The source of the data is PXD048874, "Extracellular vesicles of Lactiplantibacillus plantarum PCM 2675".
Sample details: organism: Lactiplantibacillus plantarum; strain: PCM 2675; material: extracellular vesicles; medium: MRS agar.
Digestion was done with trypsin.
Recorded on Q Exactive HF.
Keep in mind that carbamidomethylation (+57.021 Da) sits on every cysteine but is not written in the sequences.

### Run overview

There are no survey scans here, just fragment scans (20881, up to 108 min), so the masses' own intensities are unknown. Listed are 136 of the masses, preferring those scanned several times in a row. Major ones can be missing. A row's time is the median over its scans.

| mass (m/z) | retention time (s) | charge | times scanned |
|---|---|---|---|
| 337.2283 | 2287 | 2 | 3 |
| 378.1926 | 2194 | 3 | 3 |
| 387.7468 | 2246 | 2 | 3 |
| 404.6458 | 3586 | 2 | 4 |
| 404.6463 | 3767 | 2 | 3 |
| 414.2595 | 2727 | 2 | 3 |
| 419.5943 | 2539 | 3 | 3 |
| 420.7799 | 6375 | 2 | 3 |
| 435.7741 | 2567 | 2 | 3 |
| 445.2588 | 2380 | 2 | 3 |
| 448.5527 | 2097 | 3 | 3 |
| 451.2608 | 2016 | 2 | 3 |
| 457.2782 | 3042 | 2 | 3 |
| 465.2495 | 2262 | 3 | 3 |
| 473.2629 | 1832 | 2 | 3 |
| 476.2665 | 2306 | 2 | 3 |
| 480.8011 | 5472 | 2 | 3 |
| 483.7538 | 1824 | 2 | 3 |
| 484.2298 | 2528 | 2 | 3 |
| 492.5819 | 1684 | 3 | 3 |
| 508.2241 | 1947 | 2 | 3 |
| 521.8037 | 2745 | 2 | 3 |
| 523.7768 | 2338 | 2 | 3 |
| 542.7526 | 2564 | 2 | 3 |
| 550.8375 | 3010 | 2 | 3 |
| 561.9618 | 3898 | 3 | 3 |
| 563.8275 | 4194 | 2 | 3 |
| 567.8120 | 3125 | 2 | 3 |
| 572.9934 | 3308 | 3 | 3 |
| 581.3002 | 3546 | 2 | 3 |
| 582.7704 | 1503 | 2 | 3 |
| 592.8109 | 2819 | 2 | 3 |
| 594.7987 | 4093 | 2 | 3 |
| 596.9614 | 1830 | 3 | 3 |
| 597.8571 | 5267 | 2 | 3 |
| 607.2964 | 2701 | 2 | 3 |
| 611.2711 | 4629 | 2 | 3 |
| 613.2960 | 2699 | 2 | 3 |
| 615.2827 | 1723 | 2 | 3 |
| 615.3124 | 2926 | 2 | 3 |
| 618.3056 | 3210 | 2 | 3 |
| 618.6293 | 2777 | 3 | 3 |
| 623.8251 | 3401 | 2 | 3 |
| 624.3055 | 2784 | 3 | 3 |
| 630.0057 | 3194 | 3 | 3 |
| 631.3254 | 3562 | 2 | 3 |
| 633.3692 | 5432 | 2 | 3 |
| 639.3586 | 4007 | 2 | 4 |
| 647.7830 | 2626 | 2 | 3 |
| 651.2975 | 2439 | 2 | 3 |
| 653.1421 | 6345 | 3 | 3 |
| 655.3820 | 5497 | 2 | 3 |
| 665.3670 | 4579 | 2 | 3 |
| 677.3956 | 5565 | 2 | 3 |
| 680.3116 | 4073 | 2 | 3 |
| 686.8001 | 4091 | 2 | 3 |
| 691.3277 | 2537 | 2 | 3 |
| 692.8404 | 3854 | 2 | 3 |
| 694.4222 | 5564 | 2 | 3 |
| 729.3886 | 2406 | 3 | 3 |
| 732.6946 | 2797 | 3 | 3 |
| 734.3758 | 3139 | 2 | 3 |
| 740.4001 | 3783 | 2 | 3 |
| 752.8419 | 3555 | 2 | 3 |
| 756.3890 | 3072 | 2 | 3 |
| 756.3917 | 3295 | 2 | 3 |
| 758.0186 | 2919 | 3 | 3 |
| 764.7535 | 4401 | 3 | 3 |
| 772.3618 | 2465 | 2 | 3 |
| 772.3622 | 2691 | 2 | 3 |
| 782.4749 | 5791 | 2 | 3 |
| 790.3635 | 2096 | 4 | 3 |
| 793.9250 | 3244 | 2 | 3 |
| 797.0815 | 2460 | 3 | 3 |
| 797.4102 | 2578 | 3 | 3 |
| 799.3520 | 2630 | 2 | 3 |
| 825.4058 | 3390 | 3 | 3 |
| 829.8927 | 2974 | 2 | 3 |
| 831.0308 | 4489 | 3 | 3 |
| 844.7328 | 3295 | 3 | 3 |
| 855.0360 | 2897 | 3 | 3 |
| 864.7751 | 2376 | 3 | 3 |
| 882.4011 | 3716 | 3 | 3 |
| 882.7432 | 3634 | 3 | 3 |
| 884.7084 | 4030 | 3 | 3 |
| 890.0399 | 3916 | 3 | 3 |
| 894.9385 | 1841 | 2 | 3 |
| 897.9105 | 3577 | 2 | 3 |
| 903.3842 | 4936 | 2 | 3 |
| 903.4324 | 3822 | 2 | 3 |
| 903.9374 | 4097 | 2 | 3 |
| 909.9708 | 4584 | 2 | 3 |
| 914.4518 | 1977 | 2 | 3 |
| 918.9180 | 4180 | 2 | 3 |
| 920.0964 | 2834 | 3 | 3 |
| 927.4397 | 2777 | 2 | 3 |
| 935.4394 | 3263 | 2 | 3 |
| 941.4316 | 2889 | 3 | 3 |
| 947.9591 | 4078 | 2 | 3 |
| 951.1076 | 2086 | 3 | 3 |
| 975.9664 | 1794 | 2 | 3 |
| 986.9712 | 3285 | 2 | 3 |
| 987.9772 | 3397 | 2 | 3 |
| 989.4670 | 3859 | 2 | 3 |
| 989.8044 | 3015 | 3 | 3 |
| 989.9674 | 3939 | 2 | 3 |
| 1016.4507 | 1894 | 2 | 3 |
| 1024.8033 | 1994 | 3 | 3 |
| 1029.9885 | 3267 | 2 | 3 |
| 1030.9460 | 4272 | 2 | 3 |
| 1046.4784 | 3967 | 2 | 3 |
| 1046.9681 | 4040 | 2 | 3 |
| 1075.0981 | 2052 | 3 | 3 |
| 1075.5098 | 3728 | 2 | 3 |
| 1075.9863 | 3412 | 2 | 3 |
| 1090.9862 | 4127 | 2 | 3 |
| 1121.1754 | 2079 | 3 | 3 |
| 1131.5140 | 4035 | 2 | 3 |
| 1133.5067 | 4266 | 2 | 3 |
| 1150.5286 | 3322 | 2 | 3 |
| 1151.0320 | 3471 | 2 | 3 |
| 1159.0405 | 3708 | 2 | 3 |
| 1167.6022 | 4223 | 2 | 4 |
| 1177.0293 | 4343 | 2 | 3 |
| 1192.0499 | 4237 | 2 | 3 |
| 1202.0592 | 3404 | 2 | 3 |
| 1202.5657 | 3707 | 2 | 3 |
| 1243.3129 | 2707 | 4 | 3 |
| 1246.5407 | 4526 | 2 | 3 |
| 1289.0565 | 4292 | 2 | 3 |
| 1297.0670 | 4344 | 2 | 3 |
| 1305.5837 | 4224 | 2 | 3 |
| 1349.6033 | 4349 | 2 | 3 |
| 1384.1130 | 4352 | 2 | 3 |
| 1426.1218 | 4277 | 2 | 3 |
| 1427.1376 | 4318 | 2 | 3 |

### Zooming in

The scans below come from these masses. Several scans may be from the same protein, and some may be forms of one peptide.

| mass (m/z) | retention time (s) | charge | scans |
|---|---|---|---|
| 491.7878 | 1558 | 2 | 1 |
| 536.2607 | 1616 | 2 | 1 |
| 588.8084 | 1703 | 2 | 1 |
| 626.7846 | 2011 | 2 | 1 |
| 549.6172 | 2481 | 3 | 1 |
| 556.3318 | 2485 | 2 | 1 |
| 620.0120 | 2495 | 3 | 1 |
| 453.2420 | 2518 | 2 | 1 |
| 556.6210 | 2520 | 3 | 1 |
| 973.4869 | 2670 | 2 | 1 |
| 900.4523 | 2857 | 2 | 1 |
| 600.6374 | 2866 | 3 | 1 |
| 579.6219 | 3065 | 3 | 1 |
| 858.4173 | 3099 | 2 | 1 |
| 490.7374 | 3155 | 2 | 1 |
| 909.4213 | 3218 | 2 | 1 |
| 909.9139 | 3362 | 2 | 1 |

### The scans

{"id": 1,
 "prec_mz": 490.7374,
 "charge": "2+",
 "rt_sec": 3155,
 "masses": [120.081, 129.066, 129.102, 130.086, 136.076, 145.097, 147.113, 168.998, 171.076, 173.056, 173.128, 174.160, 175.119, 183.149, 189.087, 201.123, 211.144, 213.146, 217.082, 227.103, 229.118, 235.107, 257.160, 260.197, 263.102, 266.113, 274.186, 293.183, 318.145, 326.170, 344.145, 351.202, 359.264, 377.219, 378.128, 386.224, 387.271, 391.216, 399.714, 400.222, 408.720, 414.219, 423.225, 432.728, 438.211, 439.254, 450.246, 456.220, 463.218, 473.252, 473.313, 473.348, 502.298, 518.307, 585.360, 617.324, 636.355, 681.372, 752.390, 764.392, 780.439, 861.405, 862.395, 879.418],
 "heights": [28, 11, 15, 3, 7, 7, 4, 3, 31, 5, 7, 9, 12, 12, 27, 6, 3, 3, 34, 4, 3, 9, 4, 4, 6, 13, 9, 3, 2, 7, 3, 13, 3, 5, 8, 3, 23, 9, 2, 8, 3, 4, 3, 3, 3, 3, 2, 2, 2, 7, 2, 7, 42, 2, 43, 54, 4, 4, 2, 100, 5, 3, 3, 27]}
ID: TDFDDIVR (99%)
Fragment matches: 175.12 [y1] | 274.19 [y2] | 387.27 [y3] | 502.30 [y4] | 617.32 [y5] | 764.39 [y6] | 879.42 [y7] | 217.08 [b2] | 257.16 [y2-NH3] | 861.41 [y7-H2O] | 862.40 [y7-NH3] | 189.09 [a2] | 201.12 [internal-DI-CO] | 229.12 [internal-DI] | 235.11 [internal-DF-CO] | 263.10 [internal-DF] | 344.15 [internal-DDI] | 378.13 [internal-DFD] | 120.08 [imm. F]

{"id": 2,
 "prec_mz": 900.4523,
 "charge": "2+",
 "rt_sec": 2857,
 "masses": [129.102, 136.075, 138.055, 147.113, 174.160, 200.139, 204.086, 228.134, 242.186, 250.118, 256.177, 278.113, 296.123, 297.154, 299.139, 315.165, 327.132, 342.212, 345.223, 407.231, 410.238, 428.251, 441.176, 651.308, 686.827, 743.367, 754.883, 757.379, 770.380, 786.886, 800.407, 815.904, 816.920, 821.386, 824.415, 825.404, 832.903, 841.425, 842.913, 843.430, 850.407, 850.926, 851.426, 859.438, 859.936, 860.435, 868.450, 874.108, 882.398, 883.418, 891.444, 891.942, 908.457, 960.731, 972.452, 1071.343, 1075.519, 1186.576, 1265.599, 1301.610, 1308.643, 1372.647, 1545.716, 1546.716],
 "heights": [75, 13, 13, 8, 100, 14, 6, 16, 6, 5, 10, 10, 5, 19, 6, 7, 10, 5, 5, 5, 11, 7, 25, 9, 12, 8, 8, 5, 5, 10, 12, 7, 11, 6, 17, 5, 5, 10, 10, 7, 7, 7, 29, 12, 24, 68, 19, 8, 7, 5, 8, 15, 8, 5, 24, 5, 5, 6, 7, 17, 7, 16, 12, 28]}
ID: NLSIADTIGDHQQM[Oxidation]IK (99%)
Fragment matches: 147.11 [y1] | 407.23 [y3] | 800.41 [y6] | 972.45 [y8] | 1186.58 [y10] | 1301.61 [y11] | 651.31 [y11 2+] | 1372.65 [y12] | 686.83 [y12 2+] | 743.37 [y13 2+] | 786.89 [y14 2+] | 843.43 [y15 2+] | 228.13 [b2] | 315.17 [b3] | 428.25 [b4] | 1265.60 [b12] | 129.10 [y1-H2O] | 242.19 [y2-H2O] | 908.46 [y8-CH4SO] | 1308.64 [y12-CH4SO] | 754.88 [y14-CH4SO 2+] | 297.15 [b3-H2O] | 410.24 [b4-H2O] | 200.14 [a2] | 868.45 [p-CH4SO 2+] | 891.44 [p-H2O 2+] | 891.94 [p-NH3 2+]

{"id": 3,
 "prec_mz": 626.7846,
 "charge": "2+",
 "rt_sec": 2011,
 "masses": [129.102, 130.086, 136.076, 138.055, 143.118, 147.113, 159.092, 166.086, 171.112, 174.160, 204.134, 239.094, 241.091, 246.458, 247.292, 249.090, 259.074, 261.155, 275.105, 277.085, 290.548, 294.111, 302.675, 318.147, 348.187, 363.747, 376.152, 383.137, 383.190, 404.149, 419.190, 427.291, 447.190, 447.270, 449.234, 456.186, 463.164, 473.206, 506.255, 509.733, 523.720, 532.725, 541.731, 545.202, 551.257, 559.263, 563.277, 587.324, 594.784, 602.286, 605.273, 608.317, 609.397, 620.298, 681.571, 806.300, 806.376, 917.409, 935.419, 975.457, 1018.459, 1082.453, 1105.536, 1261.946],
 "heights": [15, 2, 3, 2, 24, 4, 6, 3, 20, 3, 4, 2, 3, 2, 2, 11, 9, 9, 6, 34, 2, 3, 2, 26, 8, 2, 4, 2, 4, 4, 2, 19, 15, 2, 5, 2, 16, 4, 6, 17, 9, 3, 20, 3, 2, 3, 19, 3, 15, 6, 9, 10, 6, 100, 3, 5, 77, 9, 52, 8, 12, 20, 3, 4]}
ID: AVM[Oxidation]EWGGGTSGGK (99%)
Fragment matches: 147.11 [y1] | 204.13 [y2] | 261.16 [y3] | 348.19 [y4] | 449.23 [y5] | 506.26 [y6] | 563.28 [y7] | 620.30 [y8] | 806.38 [y9] | 935.42 [y10] | 1082.45 [y11] | 541.73 [y11 2+] | 171.11 [b2] | 318.15 [b3] | 447.19 [b4] | 129.10 [y1-H2O] | 130.09 [y1-NH3] | 602.29 [y8-H2O] | 917.41 [y10-H2O] | 1018.46 [y11-CH4SO] | 509.73 [y11-CH4SO 2+] | 532.73 [y11-H2O 2+] | 383.19 [b4-CH4SO] | 143.12 [a2] | 594.78 [p-CH4SO 2+] | 249.09 [internal-M[Oxidation]E-CO] | 259.07 [internal-M[Oxidation]E-H2O] | 277.09 [internal-M[Oxidation]E] | 376.15 [internal-VM[Oxidation]E] | 463.16 [internal-M[Oxidation]EW] | 159.09 [imm. W]

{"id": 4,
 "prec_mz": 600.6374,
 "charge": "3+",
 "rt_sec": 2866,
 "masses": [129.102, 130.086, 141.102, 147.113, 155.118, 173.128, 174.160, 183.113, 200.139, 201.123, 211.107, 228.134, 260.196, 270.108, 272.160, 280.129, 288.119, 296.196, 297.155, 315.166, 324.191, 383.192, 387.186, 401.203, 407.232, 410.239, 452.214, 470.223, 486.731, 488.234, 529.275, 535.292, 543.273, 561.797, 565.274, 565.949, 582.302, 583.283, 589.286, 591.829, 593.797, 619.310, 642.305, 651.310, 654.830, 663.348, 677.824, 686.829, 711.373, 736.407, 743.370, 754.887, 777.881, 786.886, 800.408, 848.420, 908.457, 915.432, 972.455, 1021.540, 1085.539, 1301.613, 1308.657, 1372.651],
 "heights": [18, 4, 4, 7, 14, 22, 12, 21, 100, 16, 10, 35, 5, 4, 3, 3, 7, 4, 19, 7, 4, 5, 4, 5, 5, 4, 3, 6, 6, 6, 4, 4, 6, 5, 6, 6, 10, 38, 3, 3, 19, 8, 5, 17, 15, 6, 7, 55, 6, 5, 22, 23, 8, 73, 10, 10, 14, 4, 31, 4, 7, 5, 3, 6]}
Same neutral mass as scan 2, in a different charge state and at about the same time. The peaks in common include scan 2's y6, y8, y11, y11 2+, y12, y12 2+, y13 2+ and y14 2+.
ID: NLSIADTIGDHQQM[Oxidation]IK (99%)
Fragment matches: 147.11 [y1] | 260.20 [y2] | 407.23 [y3] | 535.29 [y4] | 663.35 [y5] | 800.41 [y6] | 915.43 [y7] | 972.46 [y8] | 486.73 [y8 2+] | 1085.54 [y9] | 543.27 [y9 2+] | 593.80 [y10 2+] | 1301.61 [y11] | 651.31 [y11 2+] | 1372.65 [y12] | 686.83 [y12 2+] | 743.37 [y13 2+] | 786.89 [y14 2+] | 228.13 [b2] | 315.17 [b3] | 129.10 [y1-H2O] | 130.09 [y1-NH3] | 736.41 [y6-CH4SO] | 908.46 [y8-CH4SO] | 1021.54 [y9-CH4SO] | 561.80 [y10-CH4SO 2+] | 619.31 [y11-CH4SO 2+] | 642.31 [y11-H2O 2+] | 1308.66 [y12-CH4SO] | 654.83 [y12-CH4SO 2+] | 677.82 [y12-H2O 2+] | 711.37 [y13-CH4SO 2+] | 754.89 [y14-CH4SO 2+] | 777.88 [y14-H2O 2+] | 211.11 [b2-NH3] | 297.16 [b3-H2O] | 410.24 [b4-H2O] | 200.14 [a2] | 173.13 [internal-LS-CO] | 183.11 [internal-LS-H2O] | 201.12 [internal-LS] | 270.11 [internal-ADT-H2O] | 272.16 [internal-SIA] | 288.12 [internal-ADT] | 387.19 [internal-SIAD] | 401.20 [internal-IADT]

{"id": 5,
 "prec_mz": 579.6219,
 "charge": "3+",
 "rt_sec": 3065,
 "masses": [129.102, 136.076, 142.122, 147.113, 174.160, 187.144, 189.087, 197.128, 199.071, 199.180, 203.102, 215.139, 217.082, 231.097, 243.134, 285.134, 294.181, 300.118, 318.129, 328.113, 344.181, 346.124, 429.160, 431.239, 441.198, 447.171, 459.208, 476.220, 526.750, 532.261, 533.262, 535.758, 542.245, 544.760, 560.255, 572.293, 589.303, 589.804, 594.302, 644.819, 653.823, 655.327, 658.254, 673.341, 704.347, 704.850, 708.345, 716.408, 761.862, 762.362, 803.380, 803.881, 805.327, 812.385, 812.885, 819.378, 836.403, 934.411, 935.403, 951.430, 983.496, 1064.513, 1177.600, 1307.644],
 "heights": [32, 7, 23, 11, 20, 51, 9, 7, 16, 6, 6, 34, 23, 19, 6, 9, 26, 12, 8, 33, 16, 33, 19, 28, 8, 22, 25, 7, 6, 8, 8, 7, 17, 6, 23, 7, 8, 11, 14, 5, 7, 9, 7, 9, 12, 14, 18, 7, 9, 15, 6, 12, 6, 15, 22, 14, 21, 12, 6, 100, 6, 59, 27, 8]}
ID: ITDTELIDQNYHFK (99%)
Fragment matches: 147.11 [y1] | 294.18 [y2] | 431.24 [y3] | 594.30 [y4] | 708.35 [y5] | 836.40 [y6] | 951.43 [y7] | 476.22 [y7 2+] | 1064.51 [y8] | 1177.60 [y9] | 589.30 [y9 2+] | 653.82 [y10 2+] | 704.35 [y11 2+] | 761.86 [y12 2+] | 812.39 [y13 2+] | 215.14 [b2] | 560.26 [b5] | 673.34 [b6] | 129.10 [y1-H2O] | 819.38 [y6-NH3] | 934.41 [y7-NH3] | 644.82 [y10-H2O 2+] | 803.38 [y13-H2O 2+] | 197.13 [b2-H2O] | 542.25 [b5-H2O] | 655.33 [b6-H2O] | 187.14 [a2] | 532.26 [a5] | 189.09 [internal-TD-CO] | 199.07 [internal-TD-H2O] | 203.10 [internal-TE-CO] | 217.08 [internal-TD] | 231.10 [internal-TE] | 243.13 [internal-EL] | 285.13 [internal-HF] | 300.12 [internal-TDT-H2O] | 318.13 [internal-TDT] | 328.11 [internal-DTE-H2O] | 344.18 [internal-TEL] | 346.12 [internal-DTE] | 447.17 [internal-TDTE] | 459.21 [internal-DTEL] | 136.08 [imm. Y] | 589.80 [y9 2+ isotope] | 704.85 [y11 2+ isotope] | 762.36 [y12 2+ isotope] | 803.88 [y13-H2O 2+ isotope] | 812.89 [y13 2+ isotope]

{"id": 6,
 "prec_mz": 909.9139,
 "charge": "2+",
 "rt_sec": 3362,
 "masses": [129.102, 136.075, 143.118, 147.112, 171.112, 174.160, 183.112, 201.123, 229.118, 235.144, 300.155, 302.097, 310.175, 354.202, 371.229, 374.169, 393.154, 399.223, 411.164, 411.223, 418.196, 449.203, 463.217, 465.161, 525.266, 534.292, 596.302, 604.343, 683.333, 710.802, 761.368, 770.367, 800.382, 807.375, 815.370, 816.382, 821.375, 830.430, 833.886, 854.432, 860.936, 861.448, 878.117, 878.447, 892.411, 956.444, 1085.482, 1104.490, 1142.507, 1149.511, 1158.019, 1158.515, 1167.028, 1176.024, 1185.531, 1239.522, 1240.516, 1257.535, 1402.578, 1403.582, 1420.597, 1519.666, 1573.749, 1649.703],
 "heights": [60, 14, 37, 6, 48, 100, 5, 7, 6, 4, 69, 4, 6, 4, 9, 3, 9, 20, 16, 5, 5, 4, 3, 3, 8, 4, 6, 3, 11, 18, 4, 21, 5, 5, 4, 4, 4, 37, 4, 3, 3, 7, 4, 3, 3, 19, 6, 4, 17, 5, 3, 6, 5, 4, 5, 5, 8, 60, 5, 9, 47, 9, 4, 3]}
ID: GIEVYN[Deamidated]GEWSSANTYK (99%)
Fragment matches: 147.11 [y1] | 310.18 [y2] | 411.22 [y3] | 525.27 [y4] | 596.30 [y5] | 683.33 [y6] | 770.37 [y7] | 956.44 [y8] | 1085.48 [y9] | 1142.51 [y10] | 1257.54 [y11] | 1420.60 [y12] | 710.80 [y12 2+] | 1519.67 [y13] | 171.11 [b2] | 300.16 [b3] | 399.22 [b4] | 129.10 [y1-H2O] | 1239.52 [y11-H2O] | 1240.52 [y11-NH3] | 1402.58 [y12-H2O] | 1403.58 [y12-NH3] | 143.12 [a2] | 371.23 [a4] | 201.12 [internal-EV-CO] | 229.12 [internal-EV] | 302.10 [internal-N[Deamidated]GE] | 465.16 [internal-YN[Deamidated]GE] | 136.08 [imm. Y]

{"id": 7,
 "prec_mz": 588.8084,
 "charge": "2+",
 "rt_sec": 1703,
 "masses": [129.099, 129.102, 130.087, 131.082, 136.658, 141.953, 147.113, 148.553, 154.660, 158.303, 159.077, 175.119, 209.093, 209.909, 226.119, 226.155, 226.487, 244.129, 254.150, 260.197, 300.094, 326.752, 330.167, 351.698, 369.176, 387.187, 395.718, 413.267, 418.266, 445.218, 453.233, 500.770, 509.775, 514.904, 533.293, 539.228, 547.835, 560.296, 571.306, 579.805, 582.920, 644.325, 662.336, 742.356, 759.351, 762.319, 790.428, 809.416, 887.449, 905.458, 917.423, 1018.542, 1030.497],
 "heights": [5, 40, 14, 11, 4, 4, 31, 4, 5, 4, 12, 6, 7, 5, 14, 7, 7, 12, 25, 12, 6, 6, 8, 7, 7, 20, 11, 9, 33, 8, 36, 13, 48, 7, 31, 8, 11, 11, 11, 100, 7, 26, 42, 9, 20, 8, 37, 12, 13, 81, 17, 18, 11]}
ID: GTIDKEN[Deamidated]GTIK (99%)
Fragment matches: 147.11 [y1] | 260.20 [y2] | 418.27 [y4] | 533.29 [y5] | 662.34 [y6] | 790.43 [y7] | 395.72 [y7 2+] | 905.46 [y8] | 453.23 [y8 2+] | 1018.54 [y9] | 509.78 [y9 2+] | 560.30 [y10 2+] | 159.08 [b2] | 387.19 [b4] | 644.33 [b6] | 759.35 [b7] | 917.42 [b9] | 1030.50 [b10] | 129.10 [y1-H2O] | 130.09 [y1-NH3] | 887.45 [y8-H2O] | 500.77 [y9-H2O 2+] | 254.15 [b3-H2O] | 369.18 [b4-H2O] | 131.08 [a2] | 579.81 [p-H2O 2+] | 244.13 [internal-DK] | 330.17 [internal-TID]

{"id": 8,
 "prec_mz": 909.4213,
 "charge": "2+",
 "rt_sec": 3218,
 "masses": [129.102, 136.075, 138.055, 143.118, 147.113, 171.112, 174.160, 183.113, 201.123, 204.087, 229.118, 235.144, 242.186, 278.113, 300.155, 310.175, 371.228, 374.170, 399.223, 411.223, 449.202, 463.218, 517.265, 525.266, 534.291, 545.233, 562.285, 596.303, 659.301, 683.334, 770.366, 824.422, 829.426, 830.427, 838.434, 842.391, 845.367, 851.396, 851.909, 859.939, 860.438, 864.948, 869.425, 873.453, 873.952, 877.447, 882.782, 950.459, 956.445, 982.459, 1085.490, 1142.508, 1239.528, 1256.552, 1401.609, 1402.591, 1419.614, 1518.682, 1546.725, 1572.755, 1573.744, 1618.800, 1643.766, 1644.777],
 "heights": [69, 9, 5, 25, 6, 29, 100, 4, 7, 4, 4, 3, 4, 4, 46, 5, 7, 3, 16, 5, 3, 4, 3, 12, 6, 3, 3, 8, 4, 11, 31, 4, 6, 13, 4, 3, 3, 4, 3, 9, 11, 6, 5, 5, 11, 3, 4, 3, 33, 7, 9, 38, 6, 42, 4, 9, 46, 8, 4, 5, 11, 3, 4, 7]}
Relative to scan 6, this peptide measures about 0.99 Da lighter. Shared peaks include scan 6's y3, y4, y5, y6, y7, y8, y9 and y10. Moved by the same mass: that scan's y11 to 1256.55, y12 to 1419.61, y13 to 1518.68.
ID: GIEVYNGEWSSANTYK (99%)
Fragment matches: 147.11 [y1] | 310.18 [y2] | 411.22 [y3] | 525.27 [y4] | 596.30 [y5] | 683.33 [y6] | 770.37 [y7] | 956.45 [y8] | 1085.49 [y9] | 1142.51 [y10] | 1256.55 [y11] | 1419.61 [y12] | 1518.68 [y13] | 171.11 [b2] | 300.16 [b3] | 399.22 [b4] | 562.29 [b5] | 129.10 [y1-H2O] | 1239.53 [y11-NH3] | 1401.61 [y12-H2O] | 1402.59 [y12-NH3] | 659.30 [b6-NH3] | 845.37 [b8-NH3] | 143.12 [a2] | 371.23 [a4] | 534.29 [a5] | 201.12 [internal-EV-CO] | 229.12 [internal-EV] | 278.11 [internal-YN] | 136.08 [imm. Y]

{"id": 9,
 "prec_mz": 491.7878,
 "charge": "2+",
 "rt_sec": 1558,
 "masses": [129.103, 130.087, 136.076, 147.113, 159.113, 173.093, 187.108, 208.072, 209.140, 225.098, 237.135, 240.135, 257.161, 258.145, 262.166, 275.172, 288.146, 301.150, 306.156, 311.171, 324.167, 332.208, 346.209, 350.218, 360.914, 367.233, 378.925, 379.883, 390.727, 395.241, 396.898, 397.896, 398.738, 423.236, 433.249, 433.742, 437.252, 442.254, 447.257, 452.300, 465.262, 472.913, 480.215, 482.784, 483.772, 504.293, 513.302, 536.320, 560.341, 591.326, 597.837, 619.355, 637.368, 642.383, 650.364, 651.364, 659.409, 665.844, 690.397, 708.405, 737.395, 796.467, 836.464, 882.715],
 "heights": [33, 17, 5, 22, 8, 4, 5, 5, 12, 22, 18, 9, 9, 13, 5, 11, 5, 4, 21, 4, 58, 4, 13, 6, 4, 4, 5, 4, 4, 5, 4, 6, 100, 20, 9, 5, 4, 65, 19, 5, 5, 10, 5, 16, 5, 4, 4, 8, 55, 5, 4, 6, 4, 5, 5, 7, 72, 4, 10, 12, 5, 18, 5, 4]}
ID: VSHVITAQK (99%)
Fragment matches: 147.11 [y1] | 275.17 [y2] | 346.21 [y3] | 447.26 [y4] | 560.34 [y5] | 659.41 [y6] | 796.47 [y7] | 398.74 [y7 2+] | 442.25 [y8 2+] | 187.11 [b2] | 324.17 [b3] | 423.24 [b4] | 536.32 [b5] | 637.37 [b6] | 708.41 [b7] | 836.46 [b8] | 129.10 [y1-H2O] | 130.09 [y1-NH3] | 257.16 [y2-H2O] | 258.15 [y2-NH3] | 642.38 [y6-NH3] | 433.25 [y8-H2O 2+] | 433.74 [y8-NH3 2+] | 306.16 [b3-H2O] | 619.36 [b6-H2O] | 690.40 [b7-H2O] | 159.11 [a2] | 395.24 [a4] | 482.78 [p-H2O 2+] | 173.09 [internal-TA] | 209.14 [internal-HV-CO] | 225.10 [internal-SH] | 237.14 [internal-HV] | 301.15 [internal-TAQ] | 350.22 [internal-HVI] | 437.25 [internal-SHVI]

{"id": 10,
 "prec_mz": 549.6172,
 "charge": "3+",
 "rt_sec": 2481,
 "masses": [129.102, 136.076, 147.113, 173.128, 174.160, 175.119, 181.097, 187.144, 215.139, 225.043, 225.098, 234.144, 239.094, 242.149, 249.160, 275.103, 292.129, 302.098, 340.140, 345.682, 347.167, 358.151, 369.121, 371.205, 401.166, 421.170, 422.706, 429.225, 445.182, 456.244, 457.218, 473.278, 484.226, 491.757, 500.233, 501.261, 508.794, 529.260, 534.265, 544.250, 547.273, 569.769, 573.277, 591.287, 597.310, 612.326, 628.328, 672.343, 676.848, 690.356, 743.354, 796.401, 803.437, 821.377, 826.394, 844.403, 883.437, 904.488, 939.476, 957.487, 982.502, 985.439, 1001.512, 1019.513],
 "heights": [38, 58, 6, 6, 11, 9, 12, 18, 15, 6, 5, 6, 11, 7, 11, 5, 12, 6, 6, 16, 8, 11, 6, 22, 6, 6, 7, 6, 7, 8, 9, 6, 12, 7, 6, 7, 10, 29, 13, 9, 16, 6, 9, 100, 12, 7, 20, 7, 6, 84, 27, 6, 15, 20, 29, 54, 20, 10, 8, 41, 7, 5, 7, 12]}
ID: KDGEVVDTLVGYHSK (99%)
Fragment matches: 147.11 [y1] | 234.14 [y2] | 371.21 [y3] | 534.27 [y4] | 591.29 [y5] | 690.36 [y6] | 345.68 [y6 2+] | 803.44 [y7] | 904.49 [y8] | 1019.51 [y9] | 529.26 [b5] | 628.33 [b6] | 743.35 [b7] | 844.40 [b8] | 422.71 [b8 2+] | 957.49 [b9] | 129.10 [y1-H2O] | 573.28 [y5-H2O] | 672.34 [y6-H2O] | 1001.51 [y9-H2O] | 826.39 [b8-H2O] | 939.48 [b9-H2O] | 187.14 [internal-TL-CO] | 215.14 [internal-TL] | 225.10 [internal-HS] | 302.10 [internal-DGE] | 358.15 [internal-GYH] | 401.17 [internal-DGEV] | 445.18 [internal-GYHS] | 457.22 [internal-VGYH] | 136.08 [imm. Y]
Looks chimeric with: YQELQVSAQLHGDR/3 at m/z 548.61, with 175.12 [y1] | 292.13 [b2] | 347.17 [y3] | 421.17 [b3] | 484.23 [y4] | 597.31 [y5] | 796.40 [y7] | 883.44 [y8] | 982.50 [y9]

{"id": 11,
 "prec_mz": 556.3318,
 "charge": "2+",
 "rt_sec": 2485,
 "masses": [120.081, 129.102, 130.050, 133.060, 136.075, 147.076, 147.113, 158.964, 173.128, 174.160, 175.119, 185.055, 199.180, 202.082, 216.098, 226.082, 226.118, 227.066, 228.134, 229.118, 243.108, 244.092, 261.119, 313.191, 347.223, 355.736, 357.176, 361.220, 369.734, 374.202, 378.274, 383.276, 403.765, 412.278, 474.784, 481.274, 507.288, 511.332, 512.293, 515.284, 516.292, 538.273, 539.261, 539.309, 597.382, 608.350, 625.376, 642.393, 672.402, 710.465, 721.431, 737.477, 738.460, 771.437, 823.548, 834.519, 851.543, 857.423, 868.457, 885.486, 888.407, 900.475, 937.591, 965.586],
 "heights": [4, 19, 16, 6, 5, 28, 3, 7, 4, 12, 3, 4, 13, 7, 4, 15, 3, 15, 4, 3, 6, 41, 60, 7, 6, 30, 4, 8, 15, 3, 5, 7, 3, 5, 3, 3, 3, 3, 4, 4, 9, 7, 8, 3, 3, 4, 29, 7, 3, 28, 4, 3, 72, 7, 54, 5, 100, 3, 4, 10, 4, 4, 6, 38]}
ID: LIRQNLINQ (99%)
Fragment matches: 147.08 [y1] | 261.12 [y2] | 374.20 [y3] | 885.49 [y7] | 383.28 [b3] | 511.33 [b4] | 625.38 [b5] | 313.19 [b5 2+] | 738.46 [b6] | 369.73 [b6 2+] | 851.54 [b7] | 965.59 [b8] | 130.05 [y1-NH3] | 243.11 [y2-H2O] | 244.09 [y2-NH3] | 357.18 [y3-NH3] | 868.46 [y7-NH3] | 608.35 [b5-NH3] | 721.43 [b6-NH3] | 361.22 [b6-NH3 2+] | 834.52 [b7-NH3] | 474.78 [b8-NH3 2+] | 199.18 [a2] | 597.38 [a5] | 710.47 [a6] | 823.55 [a7] | 937.59 [a8] | 228.13 [internal-NL] | 512.29 [internal-IRQN]

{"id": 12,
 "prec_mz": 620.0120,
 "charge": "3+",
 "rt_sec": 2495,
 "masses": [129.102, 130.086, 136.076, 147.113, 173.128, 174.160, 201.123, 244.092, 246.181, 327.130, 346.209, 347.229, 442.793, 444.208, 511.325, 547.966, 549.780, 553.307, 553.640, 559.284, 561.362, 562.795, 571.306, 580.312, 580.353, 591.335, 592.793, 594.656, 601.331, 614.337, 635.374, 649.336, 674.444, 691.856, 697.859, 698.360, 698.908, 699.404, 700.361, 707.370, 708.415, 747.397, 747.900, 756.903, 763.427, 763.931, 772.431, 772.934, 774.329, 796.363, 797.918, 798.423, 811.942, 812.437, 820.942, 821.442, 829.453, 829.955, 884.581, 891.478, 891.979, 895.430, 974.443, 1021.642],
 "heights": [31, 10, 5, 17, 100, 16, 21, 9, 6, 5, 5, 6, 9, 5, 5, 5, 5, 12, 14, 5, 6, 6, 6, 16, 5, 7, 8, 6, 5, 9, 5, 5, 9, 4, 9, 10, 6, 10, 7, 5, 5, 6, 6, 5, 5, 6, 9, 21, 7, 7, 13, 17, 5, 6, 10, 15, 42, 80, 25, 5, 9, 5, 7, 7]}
ID: SLNEQQHHPLITLTVK (99%)
Fragment matches: 147.11 [y1] | 246.18 [y2] | 347.23 [y3] | 561.36 [y5] | 674.44 [y6] | 884.58 [y8] | 442.79 [y8 2+] | 1021.64 [y9] | 511.33 [y9 2+] | 772.43 [y13 2+] | 829.45 [y14 2+] | 553.31 [y14 3+] | 201.12 [b2] | 444.21 [b4] | 974.44 [b8] | 592.79 [b10 2+] | 649.34 [b11 2+] | 129.10 [y1-H2O] | 130.09 [y1-NH3] | 635.37 [y11-NH3 2+] | 698.91 [y12-H2O 2+] | 699.40 [y12-NH3 2+] | 763.43 [y13-H2O 2+] | 820.94 [y14-NH3 2+] | 747.40 [b13-H2O 2+] | 797.92 [b14-H2O 2+] | 173.13 [a2] | 614.34 [p-NH3 3+] | 244.09 [internal-NE] | 553.64 [y14 3+ isotope] | 747.90 [b13-H2O 2+ isotope] | 763.93 [y13-H2O 2+ isotope] | 798.42 [b14-H2O 2+ isotope] | 821.44 [y14-NH3 2+ isotope] | 829.96 [y14 2+ isotope]

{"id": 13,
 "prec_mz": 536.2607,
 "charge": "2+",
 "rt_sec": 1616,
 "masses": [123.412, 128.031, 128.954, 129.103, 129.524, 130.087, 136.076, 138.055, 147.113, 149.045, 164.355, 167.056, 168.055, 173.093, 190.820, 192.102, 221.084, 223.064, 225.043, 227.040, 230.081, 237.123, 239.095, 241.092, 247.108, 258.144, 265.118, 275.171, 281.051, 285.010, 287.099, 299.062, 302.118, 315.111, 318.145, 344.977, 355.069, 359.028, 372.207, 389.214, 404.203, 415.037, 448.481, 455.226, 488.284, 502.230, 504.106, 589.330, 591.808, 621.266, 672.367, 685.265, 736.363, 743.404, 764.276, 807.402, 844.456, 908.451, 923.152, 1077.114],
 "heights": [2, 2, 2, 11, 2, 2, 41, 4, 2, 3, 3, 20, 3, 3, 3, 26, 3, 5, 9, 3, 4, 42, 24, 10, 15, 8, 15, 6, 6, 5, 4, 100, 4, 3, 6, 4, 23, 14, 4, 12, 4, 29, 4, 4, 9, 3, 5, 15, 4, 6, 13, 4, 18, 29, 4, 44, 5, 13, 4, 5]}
ID: YTAM[Oxidation]TVNQK (99%)
Fragment matches: 147.11 [y1] | 275.17 [y2] | 389.21 [y3] | 488.28 [y4] | 589.33 [y5] | 736.36 [y6] | 807.40 [y7] | 404.20 [y7 2+] | 908.45 [y8] | 265.12 [b2] | 129.10 [y1-H2O] | 130.09 [y1-NH3] | 258.14 [y2-NH3] | 672.37 [y6-CH4SO] | 743.40 [y7-CH4SO] | 372.21 [y7-CH4SO 2+] | 844.46 [y8-CH4SO] | 247.11 [b2-H2O] | 318.15 [b3-H2O] | 237.12 [a2] | 136.08 [imm. Y]

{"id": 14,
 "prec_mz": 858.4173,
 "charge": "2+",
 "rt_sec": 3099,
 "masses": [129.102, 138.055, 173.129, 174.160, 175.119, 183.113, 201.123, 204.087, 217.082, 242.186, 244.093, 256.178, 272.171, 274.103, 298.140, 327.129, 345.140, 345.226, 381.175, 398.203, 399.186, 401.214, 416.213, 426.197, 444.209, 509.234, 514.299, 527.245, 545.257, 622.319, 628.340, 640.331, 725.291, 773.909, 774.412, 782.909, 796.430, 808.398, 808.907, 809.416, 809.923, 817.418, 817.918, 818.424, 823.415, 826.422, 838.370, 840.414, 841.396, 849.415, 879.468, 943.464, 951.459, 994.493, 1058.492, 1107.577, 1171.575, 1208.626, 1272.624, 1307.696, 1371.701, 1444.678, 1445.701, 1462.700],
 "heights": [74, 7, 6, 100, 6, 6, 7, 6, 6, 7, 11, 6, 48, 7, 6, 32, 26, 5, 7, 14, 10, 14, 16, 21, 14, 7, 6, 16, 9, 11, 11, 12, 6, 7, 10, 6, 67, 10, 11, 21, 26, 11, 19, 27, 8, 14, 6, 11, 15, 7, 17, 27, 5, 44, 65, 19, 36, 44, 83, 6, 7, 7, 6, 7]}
ID: AGDTVTIDM[Oxidation]PANLEPR (99%)
Fragment matches: 175.12 [y1] | 272.17 [y2] | 401.21 [y3] | 514.30 [y4] | 628.34 [y5] | 796.43 [y7] | 943.46 [y8] | 1058.49 [y9] | 1171.58 [y10] | 1272.62 [y11] | 1371.70 [y12] | 244.09 [b3] | 345.14 [b4] | 444.21 [b5] | 545.26 [b6] | 879.47 [y8-CH4SO] | 994.49 [y9-CH4SO] | 1107.58 [y10-CH4SO] | 1208.63 [y11-CH4SO] | 1307.70 [y12-CH4SO] | 327.13 [b4-H2O] | 426.20 [b5-H2O] | 527.25 [b6-H2O] | 640.33 [b7-H2O] | 416.21 [a5] | 826.42 [p-CH4SO 2+] | 849.42 [p-H2O 2+] | 173.13 [internal-TV-CO] | 183.11 [internal-TV-H2O] | 201.12 [internal-TV] | 217.08 [internal-DT] | 274.10 [internal-GDT] | 622.32 [internal-PANLEP]

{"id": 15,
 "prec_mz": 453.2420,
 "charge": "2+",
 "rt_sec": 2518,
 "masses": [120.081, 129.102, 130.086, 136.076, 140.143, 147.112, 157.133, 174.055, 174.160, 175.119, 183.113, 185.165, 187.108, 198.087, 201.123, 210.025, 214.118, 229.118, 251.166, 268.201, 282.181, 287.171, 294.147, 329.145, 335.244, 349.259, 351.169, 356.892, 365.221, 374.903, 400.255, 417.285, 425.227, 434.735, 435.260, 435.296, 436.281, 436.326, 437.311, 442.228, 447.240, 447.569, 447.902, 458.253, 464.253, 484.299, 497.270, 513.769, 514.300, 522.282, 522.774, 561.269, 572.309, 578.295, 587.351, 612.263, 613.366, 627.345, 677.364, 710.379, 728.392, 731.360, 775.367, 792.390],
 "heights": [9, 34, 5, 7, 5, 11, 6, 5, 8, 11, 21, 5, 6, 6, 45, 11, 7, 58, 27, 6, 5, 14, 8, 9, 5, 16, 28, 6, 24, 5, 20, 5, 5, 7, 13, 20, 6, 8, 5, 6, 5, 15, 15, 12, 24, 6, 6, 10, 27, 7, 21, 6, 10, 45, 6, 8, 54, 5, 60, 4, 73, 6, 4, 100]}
ID: IDVNLGM[Oxidation]K (99%)
Fragment matches: 147.11 [y1] | 294.15 [y2] | 351.17 [y3] | 464.25 [y4] | 578.30 [y5] | 677.36 [y6] | 792.39 [y7] | 229.12 [b2] | 442.23 [b4] | 129.10 [y1-H2O] | 130.09 [y1-NH3] | 287.17 [y3-CH4SO] | 400.26 [y4-CH4SO] | 514.30 [y5-CH4SO] | 561.27 [y5-NH3] | 613.37 [y6-CH4SO] | 728.39 [y7-CH4SO] | 775.37 [y7-NH3] | 201.12 [a2] | 329.15 [internal-DVN]

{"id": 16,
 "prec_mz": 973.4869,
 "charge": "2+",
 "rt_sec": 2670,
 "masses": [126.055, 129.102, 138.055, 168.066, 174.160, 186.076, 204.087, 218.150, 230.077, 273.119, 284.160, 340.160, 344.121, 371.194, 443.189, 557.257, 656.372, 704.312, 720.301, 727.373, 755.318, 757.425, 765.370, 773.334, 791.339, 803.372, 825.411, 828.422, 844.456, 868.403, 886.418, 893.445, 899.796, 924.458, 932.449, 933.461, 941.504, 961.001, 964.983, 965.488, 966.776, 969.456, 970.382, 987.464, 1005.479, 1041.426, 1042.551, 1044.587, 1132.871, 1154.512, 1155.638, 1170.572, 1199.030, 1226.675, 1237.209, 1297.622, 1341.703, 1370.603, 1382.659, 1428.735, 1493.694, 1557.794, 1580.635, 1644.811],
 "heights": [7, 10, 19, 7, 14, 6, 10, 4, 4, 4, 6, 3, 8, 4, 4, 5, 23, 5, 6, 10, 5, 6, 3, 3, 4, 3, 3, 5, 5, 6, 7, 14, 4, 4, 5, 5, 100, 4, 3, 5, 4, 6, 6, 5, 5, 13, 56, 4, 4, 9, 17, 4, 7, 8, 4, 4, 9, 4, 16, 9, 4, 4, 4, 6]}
ID: TTVSESDALTPSTPNQVAK (99%)
Fragment matches: 218.15 [y2] | 656.37 [y6] | 757.43 [y7] | 844.46 [y8] | 941.50 [y9] | 1042.55 [y10] | 1155.64 [y11] | 1226.68 [y12] | 1341.70 [y13] | 1428.74 [y14] | 1644.81 [y16] | 720.30 [b7] | 791.34 [b8] | 1005.48 [b10] | 129.10 [y1-H2O] | 284.16 [b3-H2O] | 371.19 [b4-H2O] | 773.33 [b8-H2O] | 886.42 [b9-H2O] | 987.46 [b10-H2O] | 964.98 [p-NH3 2+] | 340.16 [internal-PNQ] | 965.49 [p-NH3 2+ isotope]

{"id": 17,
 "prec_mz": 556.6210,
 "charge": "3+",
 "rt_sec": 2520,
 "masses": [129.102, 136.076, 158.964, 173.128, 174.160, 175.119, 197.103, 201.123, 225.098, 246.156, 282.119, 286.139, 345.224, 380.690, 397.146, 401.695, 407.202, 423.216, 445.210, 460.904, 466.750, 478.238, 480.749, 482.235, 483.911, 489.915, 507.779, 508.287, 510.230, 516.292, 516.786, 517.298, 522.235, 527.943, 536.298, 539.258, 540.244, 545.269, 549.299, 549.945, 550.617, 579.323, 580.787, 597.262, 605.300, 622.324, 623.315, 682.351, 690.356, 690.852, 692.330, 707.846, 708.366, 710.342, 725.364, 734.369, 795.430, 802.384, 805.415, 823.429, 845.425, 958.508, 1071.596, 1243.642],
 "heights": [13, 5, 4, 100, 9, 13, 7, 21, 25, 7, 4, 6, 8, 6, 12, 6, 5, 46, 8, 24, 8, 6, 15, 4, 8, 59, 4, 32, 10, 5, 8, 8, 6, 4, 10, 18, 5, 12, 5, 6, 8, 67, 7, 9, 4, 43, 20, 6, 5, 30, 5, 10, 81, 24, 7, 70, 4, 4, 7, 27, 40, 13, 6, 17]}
ID: SISHGDLLHEAYVAR (99%)
Fragment matches: 175.12 [y1] | 246.16 [y2] | 345.22 [y3] | 508.29 [y4] | 579.32 [y5] | 708.37 [y6] | 845.43 [y7] | 423.22 [y7 2+] | 958.51 [y8] | 1071.60 [y9] | 536.30 [y9 2+] | 1243.64 [y11] | 622.32 [y11 2+] | 690.85 [y12 2+] | 460.90 [y12 3+] | 734.37 [y13 2+] | 489.92 [y13 3+] | 201.12 [b2] | 482.24 [b5] | 597.26 [b6] | 710.34 [b7] | 823.43 [b8] | 480.75 [b9 2+] | 545.27 [b10 2+] | 580.79 [b11 2+] | 690.36 [y6-H2O] | 725.36 [y13-H2O 2+] | 407.20 [b4-H2O] | 692.33 [b7-H2O] | 805.42 [b8-H2O] | 173.13 [a2] | 682.35 [a7] | 795.43 [a8] | 550.62 [p-H2O 3+] | 197.10 [internal-SH-CO] | 225.10 [internal-SH] | 282.12 [internal-SHG] | 286.14 [internal-GDL] | 397.15 [internal-SHGD] | 136.08 [imm. Y]

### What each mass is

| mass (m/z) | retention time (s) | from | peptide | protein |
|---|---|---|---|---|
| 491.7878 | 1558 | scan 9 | VSHVITAQK | Cell surface hydrolase membrane-bound (A0A0G9GQI8) |
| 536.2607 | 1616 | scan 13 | YTAM[Oxidation]TVNQK | Cell surface hydrolase membrane-bound (A0A0G9GQI8) |
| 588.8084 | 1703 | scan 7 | GTIDKEN[Deamidated]GTIK | Cell surface protein (A0AAX1KB77) |
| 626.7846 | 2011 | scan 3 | AVM[Oxidation]EWGGGTSGGK | Cell surface protein (A0AAX1KB77) |
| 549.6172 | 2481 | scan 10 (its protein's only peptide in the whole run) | KDGEVVDTLVGYHSK | trxA2 (rests on one peptide) |
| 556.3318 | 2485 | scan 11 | LIRQNLINQ | Cell surface hydrolase membrane-bound (A0A0G9GQI8) |
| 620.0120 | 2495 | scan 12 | SLNEQQHHPLITLTVK | Cell surface hydrolase membrane-bound (A0A0G9GQI8) |
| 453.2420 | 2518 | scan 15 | IDVNLGM[Oxidation]K | Cell surface protein (A0AAX1KB77) |
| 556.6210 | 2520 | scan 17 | SISHGDLLHEAYVAR | Cell surface hydrolase membrane-bound (A0A0G9GQI8) |
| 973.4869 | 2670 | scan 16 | TTVSESDALTPSTPNQVAK | Cell surface protein (A0AAX1KB77) |
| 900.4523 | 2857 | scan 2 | NLSIADTIGDHQQM[Oxidation]IK | Cell surface protein (A0AAX1KB77) |
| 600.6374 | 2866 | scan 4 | NLSIADTIGDHQQM[Oxidation]IK | Cell surface protein (A0AAX1KB77) |
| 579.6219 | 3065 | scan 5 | ITDTELIDQNYHFK | Cell surface protein (A0AAX1KB77) |
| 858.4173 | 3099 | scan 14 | AGDTVTIDM[Oxidation]PANLEPR | Cell surface protein (A0AAX1KB77) |
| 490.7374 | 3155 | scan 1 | TDFDDIVR | Cell surface hydrolase membrane-bound (A0A0G9GQI8) |
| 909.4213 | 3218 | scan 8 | GIEVYNGEWSSANTYK | Cell surface protein (A0AAX1KB77) |
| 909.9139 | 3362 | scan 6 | GIEVYN[Deamidated]GEWSSANTYK | Cell surface protein (A0AAX1KB77) |

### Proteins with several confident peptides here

- Scans 1, 9, 11, 12, 13 and 17: 6 peptides of Cell surface hydrolase membrane-bound (LPJSA22_02483, A0A0G9GQI8, Lactiplantibacillus plantarum). These scans cover residues 33-41, 55-78 and 237-269 of its 269 residues.
- Scans 2, 3, 4, 5, 6, 7, 8, 14, 15 and 16: 8 peptides of Cell surface protein (JH395_03010, A0AAX1KB77, Lactiplantibacillus plantarum). These scans cover residues 73-88, 132-139, 176-186, 200-231, 270-283, 286-298 and 563-581 of its 617 residues.